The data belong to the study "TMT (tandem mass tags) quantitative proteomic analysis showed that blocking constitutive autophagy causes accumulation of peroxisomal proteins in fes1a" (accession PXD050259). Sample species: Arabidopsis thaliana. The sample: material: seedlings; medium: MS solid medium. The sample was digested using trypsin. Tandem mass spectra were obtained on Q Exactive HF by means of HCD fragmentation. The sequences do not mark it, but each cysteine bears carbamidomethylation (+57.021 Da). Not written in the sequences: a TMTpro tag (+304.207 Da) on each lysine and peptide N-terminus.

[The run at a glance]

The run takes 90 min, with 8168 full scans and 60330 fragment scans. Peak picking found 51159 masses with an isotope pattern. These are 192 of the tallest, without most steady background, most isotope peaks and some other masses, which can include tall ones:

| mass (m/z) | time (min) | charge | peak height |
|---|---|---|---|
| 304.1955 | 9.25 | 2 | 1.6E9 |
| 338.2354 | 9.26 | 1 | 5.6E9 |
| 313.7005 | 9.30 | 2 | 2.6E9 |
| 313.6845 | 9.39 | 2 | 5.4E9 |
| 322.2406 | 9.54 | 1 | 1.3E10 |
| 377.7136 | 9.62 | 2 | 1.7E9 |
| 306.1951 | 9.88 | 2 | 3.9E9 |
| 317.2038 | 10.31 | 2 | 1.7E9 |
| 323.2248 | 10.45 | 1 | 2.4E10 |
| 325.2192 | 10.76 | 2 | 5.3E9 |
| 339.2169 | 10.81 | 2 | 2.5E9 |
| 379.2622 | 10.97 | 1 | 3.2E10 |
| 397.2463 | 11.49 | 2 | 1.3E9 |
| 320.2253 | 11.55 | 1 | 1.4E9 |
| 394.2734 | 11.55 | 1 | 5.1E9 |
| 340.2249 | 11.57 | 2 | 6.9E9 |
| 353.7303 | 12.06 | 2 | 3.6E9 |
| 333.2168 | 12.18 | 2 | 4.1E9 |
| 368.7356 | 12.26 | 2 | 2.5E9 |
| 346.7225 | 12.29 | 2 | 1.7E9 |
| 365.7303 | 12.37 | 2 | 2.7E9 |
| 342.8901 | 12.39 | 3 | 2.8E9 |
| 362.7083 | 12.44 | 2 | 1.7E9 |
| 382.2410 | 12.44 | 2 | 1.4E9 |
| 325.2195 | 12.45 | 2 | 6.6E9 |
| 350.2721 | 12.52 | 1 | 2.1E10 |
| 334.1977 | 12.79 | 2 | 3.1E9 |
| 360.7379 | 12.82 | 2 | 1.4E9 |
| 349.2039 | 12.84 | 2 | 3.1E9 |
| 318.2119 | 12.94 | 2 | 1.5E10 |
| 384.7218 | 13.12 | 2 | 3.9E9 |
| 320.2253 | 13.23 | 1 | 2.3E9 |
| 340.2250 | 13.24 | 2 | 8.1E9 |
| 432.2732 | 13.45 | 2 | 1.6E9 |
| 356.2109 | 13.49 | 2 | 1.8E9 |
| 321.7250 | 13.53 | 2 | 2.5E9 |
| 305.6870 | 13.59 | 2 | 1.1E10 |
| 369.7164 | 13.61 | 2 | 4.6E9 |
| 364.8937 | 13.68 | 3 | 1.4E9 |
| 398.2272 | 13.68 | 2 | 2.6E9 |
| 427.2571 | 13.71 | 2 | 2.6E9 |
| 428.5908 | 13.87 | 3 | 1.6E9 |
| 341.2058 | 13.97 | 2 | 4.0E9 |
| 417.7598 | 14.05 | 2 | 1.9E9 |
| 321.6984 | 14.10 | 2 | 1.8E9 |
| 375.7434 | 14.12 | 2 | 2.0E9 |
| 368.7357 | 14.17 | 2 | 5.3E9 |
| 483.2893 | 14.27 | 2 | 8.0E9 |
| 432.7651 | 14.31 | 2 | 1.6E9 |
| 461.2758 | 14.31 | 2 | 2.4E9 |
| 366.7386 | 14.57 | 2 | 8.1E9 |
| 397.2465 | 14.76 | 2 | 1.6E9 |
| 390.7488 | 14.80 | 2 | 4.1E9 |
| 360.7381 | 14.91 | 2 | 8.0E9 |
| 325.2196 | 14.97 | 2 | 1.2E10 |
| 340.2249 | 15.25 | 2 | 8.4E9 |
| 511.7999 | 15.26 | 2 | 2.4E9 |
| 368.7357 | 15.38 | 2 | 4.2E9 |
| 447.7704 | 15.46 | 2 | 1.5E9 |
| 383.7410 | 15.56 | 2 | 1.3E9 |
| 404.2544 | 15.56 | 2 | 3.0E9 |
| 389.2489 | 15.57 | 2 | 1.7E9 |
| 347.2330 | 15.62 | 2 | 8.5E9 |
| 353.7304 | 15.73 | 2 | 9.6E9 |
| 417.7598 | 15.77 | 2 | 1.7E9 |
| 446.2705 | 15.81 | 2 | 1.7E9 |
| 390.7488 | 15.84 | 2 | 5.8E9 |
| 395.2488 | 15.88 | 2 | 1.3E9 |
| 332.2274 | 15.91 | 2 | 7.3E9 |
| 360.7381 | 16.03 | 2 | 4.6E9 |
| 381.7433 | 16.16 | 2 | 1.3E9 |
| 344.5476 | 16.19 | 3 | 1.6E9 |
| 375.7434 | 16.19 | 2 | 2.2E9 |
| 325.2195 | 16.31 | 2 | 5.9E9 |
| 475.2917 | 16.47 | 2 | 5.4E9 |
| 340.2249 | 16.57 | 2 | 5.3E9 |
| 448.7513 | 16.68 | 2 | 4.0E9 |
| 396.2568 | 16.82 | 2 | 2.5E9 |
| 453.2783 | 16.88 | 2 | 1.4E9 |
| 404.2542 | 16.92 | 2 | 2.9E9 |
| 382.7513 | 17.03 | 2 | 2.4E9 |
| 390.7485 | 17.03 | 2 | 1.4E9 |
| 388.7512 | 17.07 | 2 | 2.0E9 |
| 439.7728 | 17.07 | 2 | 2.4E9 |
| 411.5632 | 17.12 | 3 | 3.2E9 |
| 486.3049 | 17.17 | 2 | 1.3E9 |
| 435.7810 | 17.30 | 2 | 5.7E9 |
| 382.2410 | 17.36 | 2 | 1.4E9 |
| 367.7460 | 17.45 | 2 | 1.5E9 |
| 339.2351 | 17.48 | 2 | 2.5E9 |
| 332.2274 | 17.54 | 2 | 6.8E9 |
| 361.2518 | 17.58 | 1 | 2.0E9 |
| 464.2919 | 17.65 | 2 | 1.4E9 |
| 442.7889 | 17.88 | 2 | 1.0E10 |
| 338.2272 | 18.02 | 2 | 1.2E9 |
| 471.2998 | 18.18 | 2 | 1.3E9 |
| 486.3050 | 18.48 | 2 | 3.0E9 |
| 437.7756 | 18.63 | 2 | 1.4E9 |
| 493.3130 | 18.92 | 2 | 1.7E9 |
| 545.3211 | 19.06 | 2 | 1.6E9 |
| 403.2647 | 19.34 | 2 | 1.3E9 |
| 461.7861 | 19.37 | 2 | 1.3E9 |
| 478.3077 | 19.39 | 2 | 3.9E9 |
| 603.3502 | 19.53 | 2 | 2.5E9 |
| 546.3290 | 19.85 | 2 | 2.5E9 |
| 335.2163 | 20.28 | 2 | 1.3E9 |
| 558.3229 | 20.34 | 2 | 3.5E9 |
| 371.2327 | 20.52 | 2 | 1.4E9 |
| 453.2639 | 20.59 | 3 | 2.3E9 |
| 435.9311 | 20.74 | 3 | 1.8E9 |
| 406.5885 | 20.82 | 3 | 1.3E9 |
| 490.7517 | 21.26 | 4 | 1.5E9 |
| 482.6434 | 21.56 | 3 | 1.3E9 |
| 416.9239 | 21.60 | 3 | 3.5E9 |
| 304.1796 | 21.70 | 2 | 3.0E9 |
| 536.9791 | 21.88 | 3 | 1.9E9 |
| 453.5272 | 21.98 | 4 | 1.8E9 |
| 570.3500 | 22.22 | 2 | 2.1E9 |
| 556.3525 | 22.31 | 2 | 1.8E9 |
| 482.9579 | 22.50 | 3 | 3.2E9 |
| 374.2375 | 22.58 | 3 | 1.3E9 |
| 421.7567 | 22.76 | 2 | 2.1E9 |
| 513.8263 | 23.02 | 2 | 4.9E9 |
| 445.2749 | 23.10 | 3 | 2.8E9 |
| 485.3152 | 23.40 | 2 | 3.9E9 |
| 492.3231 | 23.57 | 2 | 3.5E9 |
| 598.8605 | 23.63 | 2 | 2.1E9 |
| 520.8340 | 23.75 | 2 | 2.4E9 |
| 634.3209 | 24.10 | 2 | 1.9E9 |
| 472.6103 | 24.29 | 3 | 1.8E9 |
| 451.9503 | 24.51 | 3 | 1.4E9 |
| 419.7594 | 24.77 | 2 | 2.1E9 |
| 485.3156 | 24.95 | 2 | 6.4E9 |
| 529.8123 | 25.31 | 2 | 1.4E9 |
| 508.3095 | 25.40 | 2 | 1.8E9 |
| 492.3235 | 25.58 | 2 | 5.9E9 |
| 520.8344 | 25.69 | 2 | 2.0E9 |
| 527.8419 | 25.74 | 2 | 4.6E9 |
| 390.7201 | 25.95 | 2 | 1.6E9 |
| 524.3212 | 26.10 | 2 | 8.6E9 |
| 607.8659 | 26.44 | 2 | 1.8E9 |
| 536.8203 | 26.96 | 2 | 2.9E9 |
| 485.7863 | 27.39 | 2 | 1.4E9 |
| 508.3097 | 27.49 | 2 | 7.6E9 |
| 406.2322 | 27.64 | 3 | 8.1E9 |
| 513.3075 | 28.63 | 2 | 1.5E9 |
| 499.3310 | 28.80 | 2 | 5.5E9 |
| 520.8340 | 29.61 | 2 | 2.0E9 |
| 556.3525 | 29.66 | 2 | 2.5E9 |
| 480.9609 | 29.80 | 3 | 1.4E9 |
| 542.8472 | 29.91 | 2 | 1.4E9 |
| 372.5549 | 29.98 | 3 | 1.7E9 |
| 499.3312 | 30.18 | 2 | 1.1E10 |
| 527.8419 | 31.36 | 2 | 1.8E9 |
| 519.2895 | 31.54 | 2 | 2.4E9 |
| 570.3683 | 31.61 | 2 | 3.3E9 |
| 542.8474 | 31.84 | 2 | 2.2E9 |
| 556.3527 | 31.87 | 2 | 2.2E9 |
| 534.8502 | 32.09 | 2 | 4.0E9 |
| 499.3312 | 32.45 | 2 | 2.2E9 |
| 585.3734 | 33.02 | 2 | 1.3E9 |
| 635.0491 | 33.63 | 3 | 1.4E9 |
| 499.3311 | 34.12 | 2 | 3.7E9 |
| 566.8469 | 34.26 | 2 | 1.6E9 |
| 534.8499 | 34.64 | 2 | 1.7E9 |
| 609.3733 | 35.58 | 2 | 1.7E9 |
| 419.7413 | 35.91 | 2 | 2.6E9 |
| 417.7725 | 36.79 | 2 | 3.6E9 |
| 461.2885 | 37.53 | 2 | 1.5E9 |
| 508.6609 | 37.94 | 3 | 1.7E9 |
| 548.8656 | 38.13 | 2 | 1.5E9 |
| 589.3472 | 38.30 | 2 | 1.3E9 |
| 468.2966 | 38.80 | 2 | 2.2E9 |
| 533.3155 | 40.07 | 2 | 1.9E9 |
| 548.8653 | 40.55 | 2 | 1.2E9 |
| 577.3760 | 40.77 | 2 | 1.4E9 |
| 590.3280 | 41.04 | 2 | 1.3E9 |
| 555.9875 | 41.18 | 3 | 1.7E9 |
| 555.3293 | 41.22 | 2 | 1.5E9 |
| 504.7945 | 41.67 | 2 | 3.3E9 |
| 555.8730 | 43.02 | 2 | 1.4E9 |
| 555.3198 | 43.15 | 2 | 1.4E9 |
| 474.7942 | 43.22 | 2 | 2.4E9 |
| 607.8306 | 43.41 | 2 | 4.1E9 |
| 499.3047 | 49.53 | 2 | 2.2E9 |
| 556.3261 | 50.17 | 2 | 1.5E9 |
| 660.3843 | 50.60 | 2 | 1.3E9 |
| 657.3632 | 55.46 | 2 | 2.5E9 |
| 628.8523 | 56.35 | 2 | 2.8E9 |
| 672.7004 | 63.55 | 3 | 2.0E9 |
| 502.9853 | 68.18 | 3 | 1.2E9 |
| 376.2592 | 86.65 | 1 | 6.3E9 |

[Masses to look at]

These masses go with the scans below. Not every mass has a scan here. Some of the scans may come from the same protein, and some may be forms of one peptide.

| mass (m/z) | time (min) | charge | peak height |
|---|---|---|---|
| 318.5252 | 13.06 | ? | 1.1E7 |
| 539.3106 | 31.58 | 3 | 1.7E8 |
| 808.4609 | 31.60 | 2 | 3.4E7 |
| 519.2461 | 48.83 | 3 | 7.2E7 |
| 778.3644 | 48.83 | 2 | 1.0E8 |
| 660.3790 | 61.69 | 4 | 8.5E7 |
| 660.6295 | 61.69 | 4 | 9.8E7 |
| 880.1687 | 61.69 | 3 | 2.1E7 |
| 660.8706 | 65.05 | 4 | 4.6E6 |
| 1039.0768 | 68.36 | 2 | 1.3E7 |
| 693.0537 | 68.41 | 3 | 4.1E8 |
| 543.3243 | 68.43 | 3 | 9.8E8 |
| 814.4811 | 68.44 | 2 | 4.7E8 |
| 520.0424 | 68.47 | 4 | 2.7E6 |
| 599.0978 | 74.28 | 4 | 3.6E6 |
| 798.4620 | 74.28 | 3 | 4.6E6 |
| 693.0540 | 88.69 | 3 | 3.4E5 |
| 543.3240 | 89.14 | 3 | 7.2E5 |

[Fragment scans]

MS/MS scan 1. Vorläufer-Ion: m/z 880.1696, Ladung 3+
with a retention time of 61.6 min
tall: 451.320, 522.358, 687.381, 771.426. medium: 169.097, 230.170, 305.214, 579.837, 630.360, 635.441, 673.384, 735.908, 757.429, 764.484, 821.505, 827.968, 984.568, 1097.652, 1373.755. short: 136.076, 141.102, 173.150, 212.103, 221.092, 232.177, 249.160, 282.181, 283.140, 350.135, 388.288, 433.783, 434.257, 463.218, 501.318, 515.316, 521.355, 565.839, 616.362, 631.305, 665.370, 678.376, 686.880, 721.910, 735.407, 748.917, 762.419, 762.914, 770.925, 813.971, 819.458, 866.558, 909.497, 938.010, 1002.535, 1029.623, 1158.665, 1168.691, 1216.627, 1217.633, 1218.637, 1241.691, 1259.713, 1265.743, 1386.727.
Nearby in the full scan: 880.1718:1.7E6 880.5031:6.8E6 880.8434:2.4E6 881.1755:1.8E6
Interpretation: EKYETNPALYGELAK
Estimated confidence: almost certain, 99%
Explained peaks: 136.08 Imm-Y | 141.10 internal PA-CO | 169.10 internal PA | 212.10 internal NP | 221.09 internal YG | 282.18 internal PAL | 283.14 internal NPA | 305.21 whole tag | 350.14 internal YGE | 433.78 b2 2+ | 434.26 b1 | 451.32 y1 | 463.22 internal LYGE | 515.32 b3 2+ | 522.36 y2 | 579.84 b4 2+ | 630.36 b5 2+ | 631.31 internal PALYGE | 635.44 y3 | 678.38 b6-H2O 2+ | 687.38 b6 2+ | 735.91 b7 2+ | 762.42 b8-H2O 2+ | 762.91 b8-NH3 2+ | 764.48 y4 | 771.43 b8 2+ | 819.46 b9-NH3 2+ | 821.51 y5 | 827.97 b9 2+ | 866.56 b2 | 909.50 b10 2+ | 938.01 b11 2+ | 984.57 y6 | 1002.54 b12 2+ | 1029.62 b3 | 1097.65 y7 | 1158.67 b4 | 1168.69 y8 | 1241.69 b5-H2O | 1259.71 b5 | 1265.74 y9 | 1373.76 b6

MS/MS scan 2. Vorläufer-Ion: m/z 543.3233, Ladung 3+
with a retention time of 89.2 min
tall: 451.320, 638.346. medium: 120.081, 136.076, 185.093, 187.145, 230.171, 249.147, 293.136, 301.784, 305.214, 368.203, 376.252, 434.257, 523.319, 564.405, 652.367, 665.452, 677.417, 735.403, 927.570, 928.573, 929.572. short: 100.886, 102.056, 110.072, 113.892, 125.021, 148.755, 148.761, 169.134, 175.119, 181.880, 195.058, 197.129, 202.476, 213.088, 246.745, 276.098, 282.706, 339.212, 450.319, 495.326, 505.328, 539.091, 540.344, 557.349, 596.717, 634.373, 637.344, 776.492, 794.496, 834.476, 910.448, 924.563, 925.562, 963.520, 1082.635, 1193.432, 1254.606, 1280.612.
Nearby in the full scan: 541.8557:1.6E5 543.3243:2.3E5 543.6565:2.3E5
Interpretation: AFDPVETIK
Estimated confidence: almost certain, 99%
Explained peaks: 102.06 Imm-E | 120.08 Imm-F | 169.13 internal PV-CO | 185.09 internal DP-CO | 197.13 internal PV | 213.09 internal DP | 282.71 y2 2+ | 305.21 whole tag | 376.25 b1 | 451.32 y1 | 495.33 a2 | 523.32 b2 | 564.41 y2 | 638.35 b3 | 665.45 y3 | 735.40 b4 | 776.49 y4-H2O | 794.50 y4 | 834.48 b5 | 963.52 b6

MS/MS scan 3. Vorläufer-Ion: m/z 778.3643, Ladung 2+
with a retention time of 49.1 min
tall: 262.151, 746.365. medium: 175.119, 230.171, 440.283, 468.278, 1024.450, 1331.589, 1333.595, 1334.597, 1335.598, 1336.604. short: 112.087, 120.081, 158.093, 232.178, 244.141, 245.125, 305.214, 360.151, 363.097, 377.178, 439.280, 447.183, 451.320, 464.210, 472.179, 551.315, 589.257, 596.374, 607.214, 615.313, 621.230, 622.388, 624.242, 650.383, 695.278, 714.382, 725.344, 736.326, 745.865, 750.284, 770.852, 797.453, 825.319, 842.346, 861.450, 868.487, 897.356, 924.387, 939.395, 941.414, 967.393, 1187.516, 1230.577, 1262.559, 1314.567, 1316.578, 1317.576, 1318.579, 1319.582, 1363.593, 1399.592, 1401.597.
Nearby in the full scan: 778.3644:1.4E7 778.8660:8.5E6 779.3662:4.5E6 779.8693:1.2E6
Interpretation: YM(+15.99)VFACSDSR
Estimated confidence: almost certain, 99%
Explained peaks: 112.09 Imm-R-NH3 | 120.08 Imm-F | 158.09 y1-NH3 | 175.12 y1 | 244.14 y2-H2O | 245.13 y2-NH3 | 262.15 y2 | 305.21 whole tag | 360.15 y3-NH3 | 363.10 internal CSD | 377.18 y3 | 440.28 a1 | 447.18 y4-NH3 | 464.21 y4 | 468.28 b1 | 551.32 b2-CH4SO | 607.21 y5-NH3 | 615.31 b2 | 624.24 y5 | 650.38 b3-CH4SO | 695.28 y6 | 714.38 b3 | 746.37 precursor-CH4SO 2+ | 797.45 b4-CH4SO | 825.32 y7-NH3 | 842.35 y7 | 861.45 b4 | 868.49 b5-CH4SO | 924.39 y8-NH3 | 941.41 y8 | 1024.45 y9-CH4SO | 1230.58 b8-CH4SO | 1363.59 b9-H2O

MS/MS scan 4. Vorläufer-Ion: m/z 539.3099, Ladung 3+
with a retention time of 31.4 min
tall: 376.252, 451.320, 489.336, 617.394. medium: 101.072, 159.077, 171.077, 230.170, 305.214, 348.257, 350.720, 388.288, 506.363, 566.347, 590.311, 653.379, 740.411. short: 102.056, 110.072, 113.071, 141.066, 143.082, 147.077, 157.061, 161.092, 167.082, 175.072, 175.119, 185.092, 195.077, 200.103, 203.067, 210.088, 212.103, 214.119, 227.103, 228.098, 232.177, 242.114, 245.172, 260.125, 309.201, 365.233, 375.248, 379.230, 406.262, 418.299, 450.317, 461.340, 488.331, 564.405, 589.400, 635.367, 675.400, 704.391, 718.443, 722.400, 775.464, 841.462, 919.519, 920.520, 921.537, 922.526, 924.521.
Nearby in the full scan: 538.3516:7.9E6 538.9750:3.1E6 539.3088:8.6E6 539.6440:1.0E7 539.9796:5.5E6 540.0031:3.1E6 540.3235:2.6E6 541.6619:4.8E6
Interpretation: ALQTGTSSDK
Estimated confidence: almost certain, 99%
Explained peaks: 101.07 Imm-Q | 141.07 internal TG-H2O | 147.08 internal SS-CO | 157.06 internal SS-H2O | 159.08 internal TG | 175.07 internal SS | 203.07 internal SD | 242.11 internal TGT-H2O | 260.13 internal TGT | 305.21 whole tag | 348.26 a1 | 376.25 b1 | 451.32 y1 | 461.34 a2 | 489.34 b2 | 566.35 y2 | 589.40 a3 | 617.39 b3 | 635.37 y3-H2O | 653.38 y3 | 718.44 b4 | 722.40 y4-H2O | 740.41 y4 | 775.46 b5 | 841.46 y5

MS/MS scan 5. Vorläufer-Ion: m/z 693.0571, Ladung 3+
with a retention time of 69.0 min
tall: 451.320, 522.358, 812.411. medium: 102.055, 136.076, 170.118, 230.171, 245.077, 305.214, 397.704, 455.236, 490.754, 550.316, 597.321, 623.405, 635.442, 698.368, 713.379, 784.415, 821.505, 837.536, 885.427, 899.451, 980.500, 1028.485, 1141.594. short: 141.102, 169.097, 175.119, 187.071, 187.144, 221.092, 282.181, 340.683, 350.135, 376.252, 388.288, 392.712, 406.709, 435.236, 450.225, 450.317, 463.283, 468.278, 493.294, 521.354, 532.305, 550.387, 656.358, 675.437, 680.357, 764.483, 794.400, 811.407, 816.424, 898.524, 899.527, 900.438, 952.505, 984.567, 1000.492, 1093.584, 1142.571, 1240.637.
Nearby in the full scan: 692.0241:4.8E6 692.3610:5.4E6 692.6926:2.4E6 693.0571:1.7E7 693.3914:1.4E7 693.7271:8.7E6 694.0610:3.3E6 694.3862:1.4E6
Compared with scan 1, this peptide measures about 561.34 Da lighter. Shared peaks include scan 1's y1, y2, y3, y4, y5 and y6. Moved by the same mass: scan 1's b3 to 468.28 (b1 here), b4 to 597.32 (b2 here), b5 to 698.37 (b3 here), b6 to 812.41 (b4 here).
Interpretation: YETNPALYGELAK
Estimated confidence: almost certain, 99%
Explained peaks: 102.06 Imm-E | 136.08 Imm-Y | 141.10 internal PA-CO | 169.10 internal PA | 187.07 internal GE | 221.09 internal YG | 282.18 internal PAL | 305.21 whole tag | 350.14 internal YGE | 451.32 y1 | 468.28 b1 | 522.36 y2 | 597.32 b2 | 635.44 y3 | 680.36 b3-H2O | 698.37 b3 | 764.48 y4 | 784.42 a4 | 794.40 b4-H2O | 812.41 b4 | 821.51 y5 | 952.51 a6 | 980.50 b6 | 984.57 y6 | 1093.58 b7

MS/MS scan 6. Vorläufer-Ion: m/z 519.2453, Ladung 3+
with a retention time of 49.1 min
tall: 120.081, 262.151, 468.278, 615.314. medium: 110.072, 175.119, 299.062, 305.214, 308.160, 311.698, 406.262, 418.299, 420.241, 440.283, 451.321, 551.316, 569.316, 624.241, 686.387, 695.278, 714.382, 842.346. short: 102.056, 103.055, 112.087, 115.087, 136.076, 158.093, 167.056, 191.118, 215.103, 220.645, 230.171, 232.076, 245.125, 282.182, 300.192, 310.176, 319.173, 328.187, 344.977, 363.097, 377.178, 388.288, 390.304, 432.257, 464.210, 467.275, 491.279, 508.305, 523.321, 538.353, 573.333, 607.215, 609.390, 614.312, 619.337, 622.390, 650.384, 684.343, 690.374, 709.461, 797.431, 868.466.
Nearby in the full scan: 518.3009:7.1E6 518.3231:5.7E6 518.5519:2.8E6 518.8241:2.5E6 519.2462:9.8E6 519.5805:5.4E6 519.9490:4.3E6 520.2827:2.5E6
Same neutral mass as scan 3, at another charge and at about the same time. The peaks in common include that scan's b3, y1, y2, y3, y4, y5, y6 and y7.
Interpretation: YM(+15.99)VFACSDSR
Estimated confidence: almost certain, 99%
Explained peaks: 112.09 Imm-R-NH3 | 120.08 Imm-F | 136.08 Imm-Y | 158.09 y1-NH3 | 175.12 y1 | 232.08 internal AC | 245.13 y2-NH3 | 262.15 y2 | 305.21 whole tag | 363.10 internal CSD | 377.18 y3 | 440.28 a1 | 464.21 y4 | 468.28 b1 | 551.32 b2-CH4SO | 607.22 y5-NH3 | 615.31 b2 | 624.24 y5 | 650.38 b3-CH4SO | 686.39 a3 | 695.28 y6 | 714.38 b3 | 842.35 y7
Probable second peptide in the scan: DAQAALDHLSGR [z=3] - 319.17 y3 | 432.26 y4 | 491.28 b2 | 569.32 y5 | 619.34 b3 | 684.34 y6 | 690.37 b4 | 797.43 y7 | 868.47 y8

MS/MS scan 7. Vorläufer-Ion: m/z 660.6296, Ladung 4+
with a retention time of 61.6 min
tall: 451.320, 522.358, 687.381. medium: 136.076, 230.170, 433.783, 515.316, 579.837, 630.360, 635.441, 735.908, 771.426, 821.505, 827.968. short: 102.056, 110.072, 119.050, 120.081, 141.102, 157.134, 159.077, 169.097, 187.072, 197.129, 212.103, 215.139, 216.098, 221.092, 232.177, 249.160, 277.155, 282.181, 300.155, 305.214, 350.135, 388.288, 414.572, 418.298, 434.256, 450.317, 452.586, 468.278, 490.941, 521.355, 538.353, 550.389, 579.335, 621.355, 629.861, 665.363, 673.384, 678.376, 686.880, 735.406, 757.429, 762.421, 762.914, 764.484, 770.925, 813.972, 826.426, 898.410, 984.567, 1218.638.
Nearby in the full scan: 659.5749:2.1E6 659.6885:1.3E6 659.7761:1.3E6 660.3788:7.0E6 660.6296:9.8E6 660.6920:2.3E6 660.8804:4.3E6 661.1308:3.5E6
Interpretation: EKYETNPALYGELAK selected as M+1
Estimated confidence: almost certain, 99%
Explained peaks: 102.06 Imm-E | 136.08 Imm-Y | 141.10 internal PA-CO | 159.08 internal GE-CO | 169.10 internal PA | 187.07 internal GE | 212.10 internal NP | 216.10 internal TN | 221.09 internal YG | 249.16 internal LY-CO | 277.16 internal LY | 282.18 internal PAL | 300.16 internal GEL | 305.21 whole tag | 350.14 internal YGE | 433.78 b2 2+ | 434.26 b1 | 451.32 y1 | 515.32 b3 2+ | 522.36 y2 | 579.84 b4 2+ | 621.36 b5-H2O 2+ | 630.36 b5 2+ | 635.44 y3 | 678.38 b6-H2O 2+ | 687.38 b6 2+ | 735.91 b7 2+ | 762.42 b8-H2O 2+ | 762.91 b8-NH3 2+ | 764.48 y4 | 771.43 b8 2+ | 821.51 y5 | 827.97 b9 2+ | 984.57 y6

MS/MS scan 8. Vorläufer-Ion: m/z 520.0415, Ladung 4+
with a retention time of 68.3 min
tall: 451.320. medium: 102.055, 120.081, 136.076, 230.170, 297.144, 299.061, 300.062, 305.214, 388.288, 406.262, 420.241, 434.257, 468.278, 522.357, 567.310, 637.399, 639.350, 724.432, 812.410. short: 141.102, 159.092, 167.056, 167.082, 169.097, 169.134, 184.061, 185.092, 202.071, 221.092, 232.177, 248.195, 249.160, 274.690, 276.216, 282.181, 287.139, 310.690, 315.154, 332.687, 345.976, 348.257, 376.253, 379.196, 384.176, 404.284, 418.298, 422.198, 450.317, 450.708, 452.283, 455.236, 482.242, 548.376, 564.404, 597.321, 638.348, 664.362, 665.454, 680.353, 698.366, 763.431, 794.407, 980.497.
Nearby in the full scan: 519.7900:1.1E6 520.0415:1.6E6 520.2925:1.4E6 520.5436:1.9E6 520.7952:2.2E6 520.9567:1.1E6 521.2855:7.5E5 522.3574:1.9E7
Same neutral mass as scan 5, in a different charge state. Shared peaks include that scan's b1, b2, b3, b4, b6, y1 and y2.
Interpretation: YETNPALYGELAK
Estimated confidence: almost certain, 99%
Explained peaks: 102.06 Imm-E | 136.08 Imm-Y | 282.18 internal PAL | 305.21 whole tag | 451.32 y1 | 468.28 b1 | 522.36 y2 | 597.32 b2 | 680.35 b3-H2O | 698.37 b3 | 794.41 b4-H2O | 812.41 b4 | 980.50 b6

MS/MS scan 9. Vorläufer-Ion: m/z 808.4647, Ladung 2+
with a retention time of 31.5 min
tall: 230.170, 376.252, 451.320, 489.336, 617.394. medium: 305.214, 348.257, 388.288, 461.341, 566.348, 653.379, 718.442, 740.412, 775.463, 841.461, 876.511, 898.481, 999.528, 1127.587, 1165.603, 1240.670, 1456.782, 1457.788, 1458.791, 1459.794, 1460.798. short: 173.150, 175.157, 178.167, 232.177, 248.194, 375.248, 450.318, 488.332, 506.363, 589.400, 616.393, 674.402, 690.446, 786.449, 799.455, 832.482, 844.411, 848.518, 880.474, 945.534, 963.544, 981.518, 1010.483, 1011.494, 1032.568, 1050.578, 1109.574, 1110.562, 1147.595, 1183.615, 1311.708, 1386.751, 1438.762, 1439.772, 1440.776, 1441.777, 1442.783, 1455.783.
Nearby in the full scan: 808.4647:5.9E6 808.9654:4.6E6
The same neutral mass as scan 4, in a different charge state and at about the same time. The peaks in common include scan 4's b3, b4, b5, y1, y2, y3, y4 and y5.
Interpretation: ALQTGTSSDK
Estimated confidence: almost certain, 99%
Explained peaks: 305.21 whole tag | 348.26 a1 | 376.25 b1 | 451.32 y1 | 461.34 a2 | 489.34 b2 | 566.35 y2 | 589.40 a3 | 617.39 b3 | 653.38 y3 | 690.45 a4 | 718.44 b4 | 740.41 y4 | 775.46 b5 | 799.46 precursor-H2O 2+ | 841.46 y5 | 848.52 a6 | 876.51 b6 | 880.47 y6-H2O | 898.48 y6 | 945.53 b7-H2O | 963.54 b7 | 981.52 y7-H2O | 999.53 y7 | 1032.57 b8-H2O | 1050.58 b8 | 1109.57 y8-H2O | 1110.56 y8-NH3 | 1127.59 y8 | 1147.60 b9-H2O | 1165.60 b9 | 1240.67 y9

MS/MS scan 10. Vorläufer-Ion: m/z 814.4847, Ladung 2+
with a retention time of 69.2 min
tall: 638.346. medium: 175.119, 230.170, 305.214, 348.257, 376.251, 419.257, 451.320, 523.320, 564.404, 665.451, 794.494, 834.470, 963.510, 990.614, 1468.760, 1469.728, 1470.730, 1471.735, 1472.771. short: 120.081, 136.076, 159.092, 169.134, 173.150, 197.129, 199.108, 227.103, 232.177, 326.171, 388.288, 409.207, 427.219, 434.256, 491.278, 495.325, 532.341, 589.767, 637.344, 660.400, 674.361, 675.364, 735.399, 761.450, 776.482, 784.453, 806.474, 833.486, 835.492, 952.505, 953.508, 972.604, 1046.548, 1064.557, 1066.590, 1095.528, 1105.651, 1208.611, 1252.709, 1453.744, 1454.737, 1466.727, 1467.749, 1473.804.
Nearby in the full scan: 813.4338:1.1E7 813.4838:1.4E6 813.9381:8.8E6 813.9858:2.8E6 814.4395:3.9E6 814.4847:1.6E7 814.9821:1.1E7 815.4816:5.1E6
The same neutral mass as scan 2, in a different charge state, but 20 min earlier. The peaks in common include that scan's b3, b4, b5, b6, y1, y2, y3 and y4.
Interpretation: AFDPVETIK
Estimated confidence: almost certain, 99%
Explained peaks: 120.08 Imm-F | 169.13 internal PV-CO | 197.13 internal PV | 305.21 whole tag | 326.17 internal PVE | 348.26 a1 | 376.25 b1 | 427.22 internal PVET | 451.32 y1 | 495.33 a2 | 523.32 b2 | 564.40 y2 | 638.35 b3 | 665.45 y3 | 735.40 b4 | 776.48 y4-H2O | 794.49 y4 | 806.47 a5 | 834.47 b5 | 963.51 b6 | 972.60 y6-H2O | 990.61 y6 | 1046.55 b7-H2O | 1064.56 b7 | 1105.65 y7 | 1252.71 y8

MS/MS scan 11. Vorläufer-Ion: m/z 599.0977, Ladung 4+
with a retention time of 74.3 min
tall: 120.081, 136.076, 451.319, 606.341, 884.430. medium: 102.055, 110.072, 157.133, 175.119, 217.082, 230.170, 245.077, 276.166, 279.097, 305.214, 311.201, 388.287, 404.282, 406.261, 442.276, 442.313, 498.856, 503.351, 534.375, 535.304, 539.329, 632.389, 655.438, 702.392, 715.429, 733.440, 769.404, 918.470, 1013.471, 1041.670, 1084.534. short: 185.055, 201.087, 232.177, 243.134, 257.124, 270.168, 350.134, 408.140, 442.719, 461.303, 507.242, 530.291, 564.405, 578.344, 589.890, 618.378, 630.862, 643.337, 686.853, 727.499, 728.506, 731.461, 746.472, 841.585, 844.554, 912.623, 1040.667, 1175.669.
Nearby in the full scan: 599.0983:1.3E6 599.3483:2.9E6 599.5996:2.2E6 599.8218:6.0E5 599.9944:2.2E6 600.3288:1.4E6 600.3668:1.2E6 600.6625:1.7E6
Interpretation: TEAYDEAIEALKK
Estimated confidence: almost certain, 99%
Explained peaks: 102.06 Imm-E | 136.08 Imm-Y | 201.09 internal EA | 217.08 internal DE-CO | 243.13 internal IE | 245.08 internal DE | 279.10 internal YD | 305.21 whole tag | 350.13 internal AYD | 406.26 b1 | 408.14 internal YDE | 442.31 y2 2+ | 451.32 y1 | 498.86 y3 2+ | 534.38 y4 2+ | 535.30 b2 | 578.34 a3 | 589.89 y5-H2O 2+ | 606.34 b3 | 655.44 y6 2+ | 746.47 y8-H2O 2+ | 769.40 b4 | 884.43 b5 | 1013.47 b6

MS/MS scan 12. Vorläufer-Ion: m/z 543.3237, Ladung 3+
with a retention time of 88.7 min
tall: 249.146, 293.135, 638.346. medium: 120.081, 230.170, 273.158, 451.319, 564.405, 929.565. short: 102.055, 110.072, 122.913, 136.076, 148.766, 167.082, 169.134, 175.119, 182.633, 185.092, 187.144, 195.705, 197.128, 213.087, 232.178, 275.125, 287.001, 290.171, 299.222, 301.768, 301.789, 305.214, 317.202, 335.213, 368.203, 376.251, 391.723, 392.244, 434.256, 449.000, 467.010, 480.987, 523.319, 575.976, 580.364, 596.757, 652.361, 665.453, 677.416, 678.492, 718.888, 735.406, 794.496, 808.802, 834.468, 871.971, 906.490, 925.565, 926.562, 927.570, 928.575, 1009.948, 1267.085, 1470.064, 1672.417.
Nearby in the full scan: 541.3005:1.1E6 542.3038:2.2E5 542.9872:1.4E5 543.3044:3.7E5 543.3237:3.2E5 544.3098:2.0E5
Same precursor as scan 2. The peaks in common include scan 2's b2, b3, b4, b5, y1, y2, y3 and y4.
Interpretation: AFDPVETIK
Estimated confidence: almost certain, 99%
Explained peaks: 102.06 Imm-E | 120.08 Imm-F | 305.21 whole tag | 376.25 b1 | 451.32 y1 | 523.32 b2 | 564.41 y2 | 638.35 b3 | 665.45 y3 | 735.41 b4 | 794.50 y4 | 834.47 b5

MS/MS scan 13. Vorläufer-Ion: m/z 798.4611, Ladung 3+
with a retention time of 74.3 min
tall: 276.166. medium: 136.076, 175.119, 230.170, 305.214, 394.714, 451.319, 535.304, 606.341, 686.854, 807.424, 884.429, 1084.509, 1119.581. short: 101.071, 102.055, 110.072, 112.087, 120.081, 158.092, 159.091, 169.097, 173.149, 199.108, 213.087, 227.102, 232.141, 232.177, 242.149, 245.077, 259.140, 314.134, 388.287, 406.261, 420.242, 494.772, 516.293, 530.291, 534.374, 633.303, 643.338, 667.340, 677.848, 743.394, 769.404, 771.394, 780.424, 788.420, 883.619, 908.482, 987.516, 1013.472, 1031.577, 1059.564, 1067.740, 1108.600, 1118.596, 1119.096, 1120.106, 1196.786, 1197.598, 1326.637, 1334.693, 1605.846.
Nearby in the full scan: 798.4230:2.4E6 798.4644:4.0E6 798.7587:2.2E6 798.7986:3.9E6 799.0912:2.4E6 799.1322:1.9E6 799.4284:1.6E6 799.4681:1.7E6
Same neutral mass as scan 11, in a different charge state and at about the same time. Shared peaks include that scan's b1, b2, b3, b4, b5, b6, y1 and y4 2+.
Interpretation: TEAYDEAIEALKK
Estimated confidence: almost certain, 99%
Explained peaks: 102.06 Imm-E | 136.08 Imm-Y | 305.21 whole tag | 406.26 b1 | 451.32 y1 | 534.37 y4 2+ | 535.30 b2 | 606.34 b3 | 769.40 b4 | 883.62 y2 | 884.43 b5 | 1013.47 b6 | 1067.74 y4 | 1084.51 b7 | 1196.79 y5 | 1197.60 b8 | 1326.64 b9

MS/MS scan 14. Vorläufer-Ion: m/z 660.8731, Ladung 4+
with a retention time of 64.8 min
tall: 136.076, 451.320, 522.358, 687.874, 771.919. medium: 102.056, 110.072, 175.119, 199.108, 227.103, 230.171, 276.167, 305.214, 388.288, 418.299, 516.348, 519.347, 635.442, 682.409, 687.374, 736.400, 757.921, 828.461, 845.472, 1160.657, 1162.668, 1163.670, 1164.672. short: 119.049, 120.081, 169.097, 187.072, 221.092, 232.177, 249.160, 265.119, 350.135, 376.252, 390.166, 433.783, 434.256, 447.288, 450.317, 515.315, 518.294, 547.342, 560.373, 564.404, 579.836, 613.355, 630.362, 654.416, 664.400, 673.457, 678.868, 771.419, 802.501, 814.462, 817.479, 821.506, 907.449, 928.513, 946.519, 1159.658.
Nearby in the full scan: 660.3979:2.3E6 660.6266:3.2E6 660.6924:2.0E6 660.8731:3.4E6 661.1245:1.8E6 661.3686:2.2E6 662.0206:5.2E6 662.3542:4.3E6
Interpretation: EKYETN(+0.98)PALYGELAK selected as M+1
Estimated confidence: highly likely, 90%
Explained peaks: 102.06 Imm-E | 136.08 Imm-Y | 169.10 internal PA | 187.07 internal GE | 221.09 internal YG | 305.21 whole tag | 350.14 internal YGE | 433.78 b2 2+ | 434.26 b1 | 451.32 y1 | 515.32 b3 2+ | 522.36 y2 | 579.84 b4 2+ | 630.36 b5 2+ | 635.44 y3 | 678.87 b6-H2O 2+ | 687.87 b6 2+ | 736.40 b7 2+ | 771.92 b8 2+ | 821.51 y5 | 828.46 b9 2+

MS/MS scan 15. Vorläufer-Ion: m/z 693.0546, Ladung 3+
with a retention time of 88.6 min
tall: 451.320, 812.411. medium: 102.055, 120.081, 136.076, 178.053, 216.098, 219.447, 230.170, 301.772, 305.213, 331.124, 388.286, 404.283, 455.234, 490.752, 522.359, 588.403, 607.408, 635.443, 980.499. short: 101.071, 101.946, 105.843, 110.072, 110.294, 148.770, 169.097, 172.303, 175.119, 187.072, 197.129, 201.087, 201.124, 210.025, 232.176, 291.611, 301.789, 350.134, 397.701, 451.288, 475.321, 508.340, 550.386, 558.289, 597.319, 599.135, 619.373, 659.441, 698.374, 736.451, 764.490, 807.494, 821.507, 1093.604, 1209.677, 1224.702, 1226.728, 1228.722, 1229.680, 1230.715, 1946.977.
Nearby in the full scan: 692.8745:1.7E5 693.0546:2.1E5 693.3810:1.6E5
The same neutral mass as scan 8, at another charge, but 20 min later. Shared peaks include that scan's b2, b3, b4, b6, y1 and y2.
Interpretation: YETNPALYGELAK
Estimated confidence: almost certain, 99%
Explained peaks: 102.06 Imm-E | 136.08 Imm-Y | 305.21 whole tag | 350.13 internal YGE | 451.32 y1 | 522.36 y2 | 597.32 b2 | 635.44 y3 | 698.37 b3 | 764.49 y4 | 812.41 b4 | 821.51 y5 | 980.50 b6 | 1093.60 b7

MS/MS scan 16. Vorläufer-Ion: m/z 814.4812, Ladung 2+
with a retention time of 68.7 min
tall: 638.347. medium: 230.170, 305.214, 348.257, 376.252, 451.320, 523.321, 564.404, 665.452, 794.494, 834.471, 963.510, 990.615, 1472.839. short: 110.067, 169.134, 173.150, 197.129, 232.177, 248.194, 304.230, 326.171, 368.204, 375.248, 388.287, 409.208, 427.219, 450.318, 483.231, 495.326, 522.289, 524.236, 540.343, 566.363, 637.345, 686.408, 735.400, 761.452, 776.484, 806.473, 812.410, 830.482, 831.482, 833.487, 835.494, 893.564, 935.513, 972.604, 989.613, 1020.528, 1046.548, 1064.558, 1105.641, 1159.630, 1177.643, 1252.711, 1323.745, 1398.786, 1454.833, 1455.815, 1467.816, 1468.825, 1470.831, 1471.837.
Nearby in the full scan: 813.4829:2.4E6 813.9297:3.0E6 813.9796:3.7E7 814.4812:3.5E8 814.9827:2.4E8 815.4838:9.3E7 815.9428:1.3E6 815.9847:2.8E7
Same neutral mass as scan 2, in a different charge state, but 21 min earlier. Shared peaks include scan 2's b3, b4, b5, b6, y1, y2, y3 and y4.
Interpretation: AFDPVETIK
Estimated confidence: almost certain, 99%
Explained peaks: 169.13 internal PV-CO | 197.13 internal PV | 305.21 whole tag | 326.17 internal PVE | 348.26 a1 | 376.25 b1 | 427.22 internal PVET | 451.32 y1 | 495.33 a2 | 523.32 b2 | 564.40 y2 | 638.35 b3 | 665.45 y3 | 735.40 b4 | 776.48 y4-H2O | 794.49 y4 | 806.47 a5 | 834.47 b5 | 893.56 y5 | 935.51 a6 | 963.51 b6 | 972.60 y6-H2O | 990.62 y6 | 1046.55 b7-H2O | 1064.56 b7 | 1105.64 y7 | 1159.63 b8-H2O | 1177.64 b8 | 1252.71 y8

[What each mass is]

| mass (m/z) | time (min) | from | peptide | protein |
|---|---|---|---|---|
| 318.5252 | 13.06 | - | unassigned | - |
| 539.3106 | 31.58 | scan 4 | ALQTGTSSDK | BCA1 |
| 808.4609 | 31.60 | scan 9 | ALQTGTSSDK | BCA1 |
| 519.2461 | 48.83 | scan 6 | YM(+15.99)VFACSDSR | BCA1 (or a close relative) |
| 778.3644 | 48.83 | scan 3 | YM(+15.99)VFACSDSR | BCA1 (or a close relative) |
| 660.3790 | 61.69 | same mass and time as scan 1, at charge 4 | EKYETNPALYGELAK | BCA1 (or a close relative) |
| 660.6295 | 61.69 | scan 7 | EKYETNPALYGELAK selected as M+1 | BCA1 (or a close relative) |
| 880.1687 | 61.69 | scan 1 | EKYETNPALYGELAK | BCA1 (or a close relative) |
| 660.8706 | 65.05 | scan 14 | EKYETN(+0.98)PALYGELAK selected as M+1 | BCA1 (or a close relative) |
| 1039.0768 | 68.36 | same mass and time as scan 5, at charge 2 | YETNPALYGELAK | BCA1 (or a close relative) |
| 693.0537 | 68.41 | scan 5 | YETNPALYGELAK | BCA1 (or a close relative) |
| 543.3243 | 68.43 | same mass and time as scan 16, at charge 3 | AFDPVETIK | BCA1 |
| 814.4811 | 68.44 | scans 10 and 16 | AFDPVETIK | BCA1 |
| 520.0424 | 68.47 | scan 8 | YETNPALYGELAK | BCA1 (or a close relative) |
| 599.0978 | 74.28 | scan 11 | TEAYDEAIEALKK | BCA1 |
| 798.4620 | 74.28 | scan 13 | TEAYDEAIEALKK | BCA1 |
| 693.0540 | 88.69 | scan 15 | YETNPALYGELAK | BCA1 (or a close relative) |
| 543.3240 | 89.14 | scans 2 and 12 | AFDPVETIK | BCA1 |

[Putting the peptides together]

- Scans 1, 2, 3, 4, 5, 6, 7, 8, 9, 10, 11, 12, 13, 14, 15 and 16: 6 peptides of Beta carbonic anhydrase 1, chloroplastic (BCA1, P27140). These scans cover residues 80-92, 114-123, 125-133, 142-156 and 162-171 of its 347 residues. 3 of the peptides could also come from a close relative.